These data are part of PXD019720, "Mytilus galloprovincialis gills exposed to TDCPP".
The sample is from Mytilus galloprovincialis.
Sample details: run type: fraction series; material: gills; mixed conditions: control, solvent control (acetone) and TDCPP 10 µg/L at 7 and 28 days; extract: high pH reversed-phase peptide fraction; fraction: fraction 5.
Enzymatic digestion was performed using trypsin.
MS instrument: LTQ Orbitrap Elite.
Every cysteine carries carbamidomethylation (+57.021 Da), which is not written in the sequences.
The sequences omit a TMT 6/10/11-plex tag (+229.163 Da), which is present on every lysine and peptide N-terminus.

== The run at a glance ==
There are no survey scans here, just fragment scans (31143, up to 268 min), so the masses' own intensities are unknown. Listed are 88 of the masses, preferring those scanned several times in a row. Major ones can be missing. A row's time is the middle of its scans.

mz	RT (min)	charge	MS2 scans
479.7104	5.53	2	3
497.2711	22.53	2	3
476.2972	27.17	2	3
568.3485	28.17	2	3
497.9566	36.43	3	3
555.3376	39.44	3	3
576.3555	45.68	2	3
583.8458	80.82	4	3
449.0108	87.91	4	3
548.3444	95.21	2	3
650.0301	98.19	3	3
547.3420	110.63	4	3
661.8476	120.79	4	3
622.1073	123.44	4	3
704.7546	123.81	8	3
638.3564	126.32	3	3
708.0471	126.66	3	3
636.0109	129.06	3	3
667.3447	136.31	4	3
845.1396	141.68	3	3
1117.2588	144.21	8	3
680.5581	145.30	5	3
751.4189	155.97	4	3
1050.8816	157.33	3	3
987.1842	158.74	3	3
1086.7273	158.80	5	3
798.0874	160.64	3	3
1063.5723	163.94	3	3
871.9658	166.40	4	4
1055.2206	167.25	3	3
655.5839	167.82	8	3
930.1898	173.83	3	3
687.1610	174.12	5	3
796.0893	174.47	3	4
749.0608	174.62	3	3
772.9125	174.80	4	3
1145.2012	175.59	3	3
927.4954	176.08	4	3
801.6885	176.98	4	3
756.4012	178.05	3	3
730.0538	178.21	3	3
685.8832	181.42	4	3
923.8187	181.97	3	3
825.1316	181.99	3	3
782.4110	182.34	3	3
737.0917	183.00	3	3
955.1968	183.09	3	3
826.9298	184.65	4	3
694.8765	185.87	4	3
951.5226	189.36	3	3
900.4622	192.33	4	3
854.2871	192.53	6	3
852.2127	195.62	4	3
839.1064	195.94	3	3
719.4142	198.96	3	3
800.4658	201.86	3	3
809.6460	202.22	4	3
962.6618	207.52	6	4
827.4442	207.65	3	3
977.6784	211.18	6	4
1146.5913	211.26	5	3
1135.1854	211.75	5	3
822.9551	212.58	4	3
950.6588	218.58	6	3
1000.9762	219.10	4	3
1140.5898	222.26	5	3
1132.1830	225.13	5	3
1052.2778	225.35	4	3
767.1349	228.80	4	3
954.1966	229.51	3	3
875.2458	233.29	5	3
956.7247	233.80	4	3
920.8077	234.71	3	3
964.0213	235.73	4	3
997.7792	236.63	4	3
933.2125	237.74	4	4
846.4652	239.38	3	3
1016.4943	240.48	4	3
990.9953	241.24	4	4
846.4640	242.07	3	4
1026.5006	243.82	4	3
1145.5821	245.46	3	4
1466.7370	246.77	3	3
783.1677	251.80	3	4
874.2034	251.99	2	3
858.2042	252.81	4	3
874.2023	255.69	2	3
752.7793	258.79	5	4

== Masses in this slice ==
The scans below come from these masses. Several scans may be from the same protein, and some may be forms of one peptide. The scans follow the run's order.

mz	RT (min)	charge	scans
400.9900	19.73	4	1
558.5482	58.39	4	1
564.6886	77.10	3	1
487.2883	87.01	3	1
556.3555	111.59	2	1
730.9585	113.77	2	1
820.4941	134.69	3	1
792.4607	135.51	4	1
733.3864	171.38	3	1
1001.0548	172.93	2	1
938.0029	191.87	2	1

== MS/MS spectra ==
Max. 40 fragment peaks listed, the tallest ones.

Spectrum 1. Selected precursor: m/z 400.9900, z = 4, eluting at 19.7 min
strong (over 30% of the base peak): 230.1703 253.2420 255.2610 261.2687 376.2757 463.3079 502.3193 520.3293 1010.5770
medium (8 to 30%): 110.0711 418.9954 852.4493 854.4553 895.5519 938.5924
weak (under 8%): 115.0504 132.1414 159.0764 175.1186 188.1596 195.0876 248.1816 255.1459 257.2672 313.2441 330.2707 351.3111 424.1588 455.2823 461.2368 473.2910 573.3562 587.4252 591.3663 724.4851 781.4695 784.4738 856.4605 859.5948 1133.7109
Likeliest peptide: KHGGGDAGSK
Chance of being right: 99%
Fragment annotation: 110.0711 immonium H, 115.0504 internal GG, 195.0876 internal HG, 230.1703 whole tag, 376.2757 y1, 463.3079 y2, 502.3193 y3-H2O, 520.3293 y3, 573.3562 y4-H2O, 587.4252 b1, 591.3663 y4, 724.4851 b2, 895.5519 b5, 1010.5770 b6

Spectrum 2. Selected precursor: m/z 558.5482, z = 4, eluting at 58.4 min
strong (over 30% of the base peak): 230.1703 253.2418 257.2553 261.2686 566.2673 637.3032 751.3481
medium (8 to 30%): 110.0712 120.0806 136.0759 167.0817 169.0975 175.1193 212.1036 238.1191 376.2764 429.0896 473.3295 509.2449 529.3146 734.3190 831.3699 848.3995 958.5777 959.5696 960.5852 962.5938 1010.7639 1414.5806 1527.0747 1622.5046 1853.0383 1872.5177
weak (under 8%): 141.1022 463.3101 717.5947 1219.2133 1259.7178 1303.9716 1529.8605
Likeliest peptide: HKGEFAPASPNAGGYNR
Chance of being right: 90%
Fragment annotation: 110.0712 immonium H, 120.0806 immonium F, 136.0759 immonium Y, 175.1193 y1, 230.1703 whole tag, 509.2449 y4, 529.3146 b5++, 566.2673 y5, 637.3032 y6, 734.3190 y7-NH3, 751.3481 y7, 831.3699 y8-NH3, 848.3995 y8

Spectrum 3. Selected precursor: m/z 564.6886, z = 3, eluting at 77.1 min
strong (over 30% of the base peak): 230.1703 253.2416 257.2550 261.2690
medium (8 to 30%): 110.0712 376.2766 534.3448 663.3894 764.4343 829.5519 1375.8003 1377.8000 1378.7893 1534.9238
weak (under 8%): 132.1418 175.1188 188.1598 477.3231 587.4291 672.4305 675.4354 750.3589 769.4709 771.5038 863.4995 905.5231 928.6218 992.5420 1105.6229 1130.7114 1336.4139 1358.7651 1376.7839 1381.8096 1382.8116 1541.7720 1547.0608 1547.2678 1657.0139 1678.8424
Likeliest peptide: KLEVTEGTK
Chance of being right: 99%
Fragment annotation: 230.1703 whole tag, 376.2766 y1, 477.3231 y2, 534.3448 y3, 587.4291 b1, 663.3894 y4, 764.4343 y5, 829.5519 b3, 863.4995 y6, 928.6218 b4, 992.5420 y7, 1105.6229 y8

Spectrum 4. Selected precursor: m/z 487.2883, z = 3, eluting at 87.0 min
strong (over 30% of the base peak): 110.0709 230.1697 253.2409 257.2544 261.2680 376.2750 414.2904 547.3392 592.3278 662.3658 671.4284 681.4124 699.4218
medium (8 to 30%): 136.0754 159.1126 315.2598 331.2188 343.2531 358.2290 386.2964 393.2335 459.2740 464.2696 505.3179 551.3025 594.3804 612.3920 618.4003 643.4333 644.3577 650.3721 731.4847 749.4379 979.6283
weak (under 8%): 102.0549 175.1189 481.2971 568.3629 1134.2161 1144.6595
Likeliest peptide: LAPTSVDGNK
Chance of being right: 99%
Fragment annotation: 230.1697 whole tag, 315.2598 a1, 343.2531 b1, 376.2750 y1, 386.2964 a2, 414.2904 b2, 547.3392 y3, 594.3804 b4-H2O, 612.3920 b4, 644.3577 y4-H2O, 662.3658 y4, 671.4284 a5, 681.4124 b5-H2O, 699.4218 b5

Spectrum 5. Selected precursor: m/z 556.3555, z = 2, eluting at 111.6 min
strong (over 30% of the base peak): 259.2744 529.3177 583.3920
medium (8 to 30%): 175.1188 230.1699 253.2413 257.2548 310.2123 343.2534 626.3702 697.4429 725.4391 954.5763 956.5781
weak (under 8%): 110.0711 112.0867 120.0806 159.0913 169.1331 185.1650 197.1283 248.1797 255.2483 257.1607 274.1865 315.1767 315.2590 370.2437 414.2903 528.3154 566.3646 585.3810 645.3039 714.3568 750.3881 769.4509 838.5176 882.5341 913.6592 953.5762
Likeliest peptide: LADPVLVR
Chance of being right: 99%
Fragment annotation: 112.0867 immonium R-NH3, 169.1331 internal PV-CO, 175.1188 y1, 197.1283 internal PV, 230.1699 whole tag, 257.1607 y2-NH3, 274.1865 y2, 310.2123 internal PVL, 315.2590 a1, 343.2534 b1, 370.2437 y3-NH3, 414.2903 b2, 529.3177 b3, 566.3646 y5-NH3, 583.3920 y5, 626.3702 b4, 697.4429 a5, 725.4391 b5, 769.4509 y7, 838.5176 b6

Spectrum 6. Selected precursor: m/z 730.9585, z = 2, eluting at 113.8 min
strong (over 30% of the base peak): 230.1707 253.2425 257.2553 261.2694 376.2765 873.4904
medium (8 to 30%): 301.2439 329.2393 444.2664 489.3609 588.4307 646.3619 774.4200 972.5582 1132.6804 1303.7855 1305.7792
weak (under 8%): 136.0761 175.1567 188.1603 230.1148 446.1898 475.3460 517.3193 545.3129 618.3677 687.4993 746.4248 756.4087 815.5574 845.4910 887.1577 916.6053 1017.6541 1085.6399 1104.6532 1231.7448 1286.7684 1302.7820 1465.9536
Likeliest peptide: VDTTQVVLK
Chance of being right: 99%
Fragment annotation: 230.1707 whole tag, 301.2439 a1, 329.2393 b1, 376.2765 y1, 444.2664 b2, 446.1898 internal DTTQ, 489.3609 y2, 517.3193 a3, 545.3129 b3, 588.4307 y3, 618.3677 a4, 646.3619 b4, 687.4993 y4, 746.4248 a5, 756.4087 b5-H2O, 774.4200 b5, 815.5574 y5, 845.4910 a6, 873.4904 b6, 916.6053 y6, 972.5582 b7, 1017.6541 y7, 1085.6399 b8, 1132.6804 y8

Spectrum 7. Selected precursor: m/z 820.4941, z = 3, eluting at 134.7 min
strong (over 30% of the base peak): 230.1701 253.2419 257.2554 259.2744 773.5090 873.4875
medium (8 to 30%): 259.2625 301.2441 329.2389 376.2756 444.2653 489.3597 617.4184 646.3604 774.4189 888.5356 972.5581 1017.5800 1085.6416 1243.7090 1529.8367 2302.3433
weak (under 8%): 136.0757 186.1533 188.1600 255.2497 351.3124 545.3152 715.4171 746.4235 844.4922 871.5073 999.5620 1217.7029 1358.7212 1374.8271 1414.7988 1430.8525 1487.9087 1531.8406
Relative to scan 6, the neutral mass is about 998.56 Da heavier. Recurring here: that scan's b3, b4, b5, b6, b7, b8, y1 and y2.
Likeliest peptide: VDTTQVVLKEN[Deamidated]GVQLK
Chance of being right: 99%
Fragment annotation: 230.1701 whole tag, 301.2441 a1, 329.2389 b1, 376.2756 y1, 444.2653 b2, 489.3597 y2, 545.3152 b3, 617.4184 y3, 646.3604 b4, 715.4171 internal LKEN[Deamidated], 746.4235 a5, 773.5090 y5, 774.4189 b5, 871.5073 y6-NH3, 873.4875 b6, 888.5356 y6, 972.5581 b7, 999.5620 y7-H2O, 1017.5800 y7, 1085.6416 b8, 1374.8271 y8, 1487.9087 y9

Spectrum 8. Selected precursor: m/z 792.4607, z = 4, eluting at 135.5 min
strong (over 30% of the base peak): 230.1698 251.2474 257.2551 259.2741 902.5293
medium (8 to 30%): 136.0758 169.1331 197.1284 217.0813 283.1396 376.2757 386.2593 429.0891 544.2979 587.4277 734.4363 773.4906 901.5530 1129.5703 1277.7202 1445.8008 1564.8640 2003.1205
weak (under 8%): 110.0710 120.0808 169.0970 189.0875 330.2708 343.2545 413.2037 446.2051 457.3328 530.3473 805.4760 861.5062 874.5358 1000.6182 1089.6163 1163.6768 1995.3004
Likeliest peptide: KADGEEKLYPANYVKPVSEL
Chance of being right: 90%
Fragment annotation: 136.0758 immonium Y, 230.1698 whole tag, 544.2979 y5, 587.4277 b1, 773.4906 b3, 861.5062 b9++, 901.5530 y6, 1000.6182 y7, 1163.6768 y8, 1277.7202 y9, 1445.8008 y11

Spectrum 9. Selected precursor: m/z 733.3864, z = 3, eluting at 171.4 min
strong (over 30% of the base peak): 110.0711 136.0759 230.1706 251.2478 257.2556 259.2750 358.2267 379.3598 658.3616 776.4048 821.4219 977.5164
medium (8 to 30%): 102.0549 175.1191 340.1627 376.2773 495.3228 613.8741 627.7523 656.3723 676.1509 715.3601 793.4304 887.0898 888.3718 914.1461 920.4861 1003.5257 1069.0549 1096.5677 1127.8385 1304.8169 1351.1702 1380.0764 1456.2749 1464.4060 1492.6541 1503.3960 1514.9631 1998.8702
Likeliest peptide: ELEGYVGFANLPNQVYR
Chance of being right: 90%
Fragment annotation: 102.0549 immonium E, 136.0759 immonium Y, 175.1191 y1, 230.1706 whole tag, 340.1627 internal PNQ, 658.3616 b4, 776.4048 y6, 793.4304 a5, 821.4219 b5, 920.4861 b6, 977.5164 b7, 1003.5257 y8

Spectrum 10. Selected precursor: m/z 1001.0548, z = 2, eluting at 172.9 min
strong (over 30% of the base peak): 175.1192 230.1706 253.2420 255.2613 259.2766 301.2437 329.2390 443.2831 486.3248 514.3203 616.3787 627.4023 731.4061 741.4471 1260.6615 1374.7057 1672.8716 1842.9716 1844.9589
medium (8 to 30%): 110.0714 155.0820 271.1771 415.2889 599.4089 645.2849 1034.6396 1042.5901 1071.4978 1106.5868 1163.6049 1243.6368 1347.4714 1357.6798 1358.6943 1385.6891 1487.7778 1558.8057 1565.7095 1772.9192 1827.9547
Likeliest peptide: VNAINPGFIDDTNILR
Chance of being right: 99%
Fragment annotation: 155.0820 internal PG, 175.1192 y1, 230.1706 whole tag, 271.1771 y2-NH3, 301.2437 a1, 329.2390 b1, 415.2889 a2, 443.2831 b2, 486.3248 a3, 514.3203 b3, 599.4089 a4, 616.3787 y5, 627.4023 b4, 645.2849 internal PGFIDD, 731.4061 y6, 741.4471 b5, 1042.5901 b8, 1106.5868 y9, 1163.6049 y10, 1243.6368 y11-NH3, 1260.6615 y11, 1357.6798 y12-NH3, 1358.6943 y12-NH3 iso1, 1374.7057 y12, 1487.7778 y13, 1672.8716 y15

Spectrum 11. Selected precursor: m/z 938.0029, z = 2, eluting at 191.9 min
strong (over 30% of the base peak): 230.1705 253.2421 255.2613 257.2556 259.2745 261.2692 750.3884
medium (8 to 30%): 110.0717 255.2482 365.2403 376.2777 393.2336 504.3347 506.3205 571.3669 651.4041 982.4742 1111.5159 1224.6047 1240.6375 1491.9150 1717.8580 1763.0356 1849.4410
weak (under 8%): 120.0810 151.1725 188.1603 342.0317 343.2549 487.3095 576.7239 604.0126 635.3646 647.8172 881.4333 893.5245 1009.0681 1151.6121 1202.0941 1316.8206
Likeliest peptide: YIEDMTEIFQK
Chance of being right: 99%
Fragment annotation: 120.0810 immonium F, 230.1705 whole tag, 365.2403 a1, 376.2777 y1, 393.2336 b1, 487.3095 y2-NH3, 504.3347 y2, 506.3205 b2, 635.3646 b3, 651.4041 y3, 750.3884 b4, 881.4333 b5, 893.5245 y5, 982.4742 b6, 1111.5159 b7, 1224.6047 b8, 1240.6375 y8

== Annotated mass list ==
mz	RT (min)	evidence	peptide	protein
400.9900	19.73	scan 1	KHGGGDAGSK	Septin 7 (A0A8B6EAT0)
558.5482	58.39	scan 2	HKGEFAPASPNAGGYNR	Protein kinase C and casein kinase substrate in neurons protein (A0A8B6CA66)
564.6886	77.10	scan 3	KLEVTEGTK	Coiled-coil domain-containing protein 189 (A0A8B6HFV4)
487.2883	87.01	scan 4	LAPTSVDGNK	Septin 7 (A0A8B6EAT0)
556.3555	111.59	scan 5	LADPVLVR	Protein kinase C and casein kinase substrate in neurons protein (A0A8B6CA66)
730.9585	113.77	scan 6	VDTTQVVLK	Septin 7 (A0A8B6EAT0)
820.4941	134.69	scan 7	VDTTQVVLKEN[Deamidated]GVQLK	Septin 7 (A0A8B6EAT0)
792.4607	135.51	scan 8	KADGEEKLYPANYVKPVSEL	Protein kinase C and casein kinase substrate in neurons protein (A0A8B6CA66)
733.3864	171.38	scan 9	ELEGYVGFANLPNQVYR	Septin 7 (A0A8B6EAT0)
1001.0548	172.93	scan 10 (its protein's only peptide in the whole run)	VNAINPGFIDDTNILR	Uncharacterized protein (A0A8B6GNI1) (rests on one peptide)
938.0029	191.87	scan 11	YIEDMTEIFQK	Protein kinase C and casein kinase substrate in neurons protein (A0A8B6CA66)

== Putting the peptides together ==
- Scans 1, 4, 6, 7 and 9: 5 peptides of Septin 7 (MGAL_10B012631, A0A8B6EAT0). These scans cover residues 162-188, 239-254 and 460-469 of its 587 residues.
- Scans 2, 5, 8 and 11: 4 peptides of Protein kinase C and casein kinase substrate in neurons protein (MGAL_10B024475, A0A8B6CA66). These scans cover residues 217-227, 328-344, 518-525 and 562-581 of its 581 residues.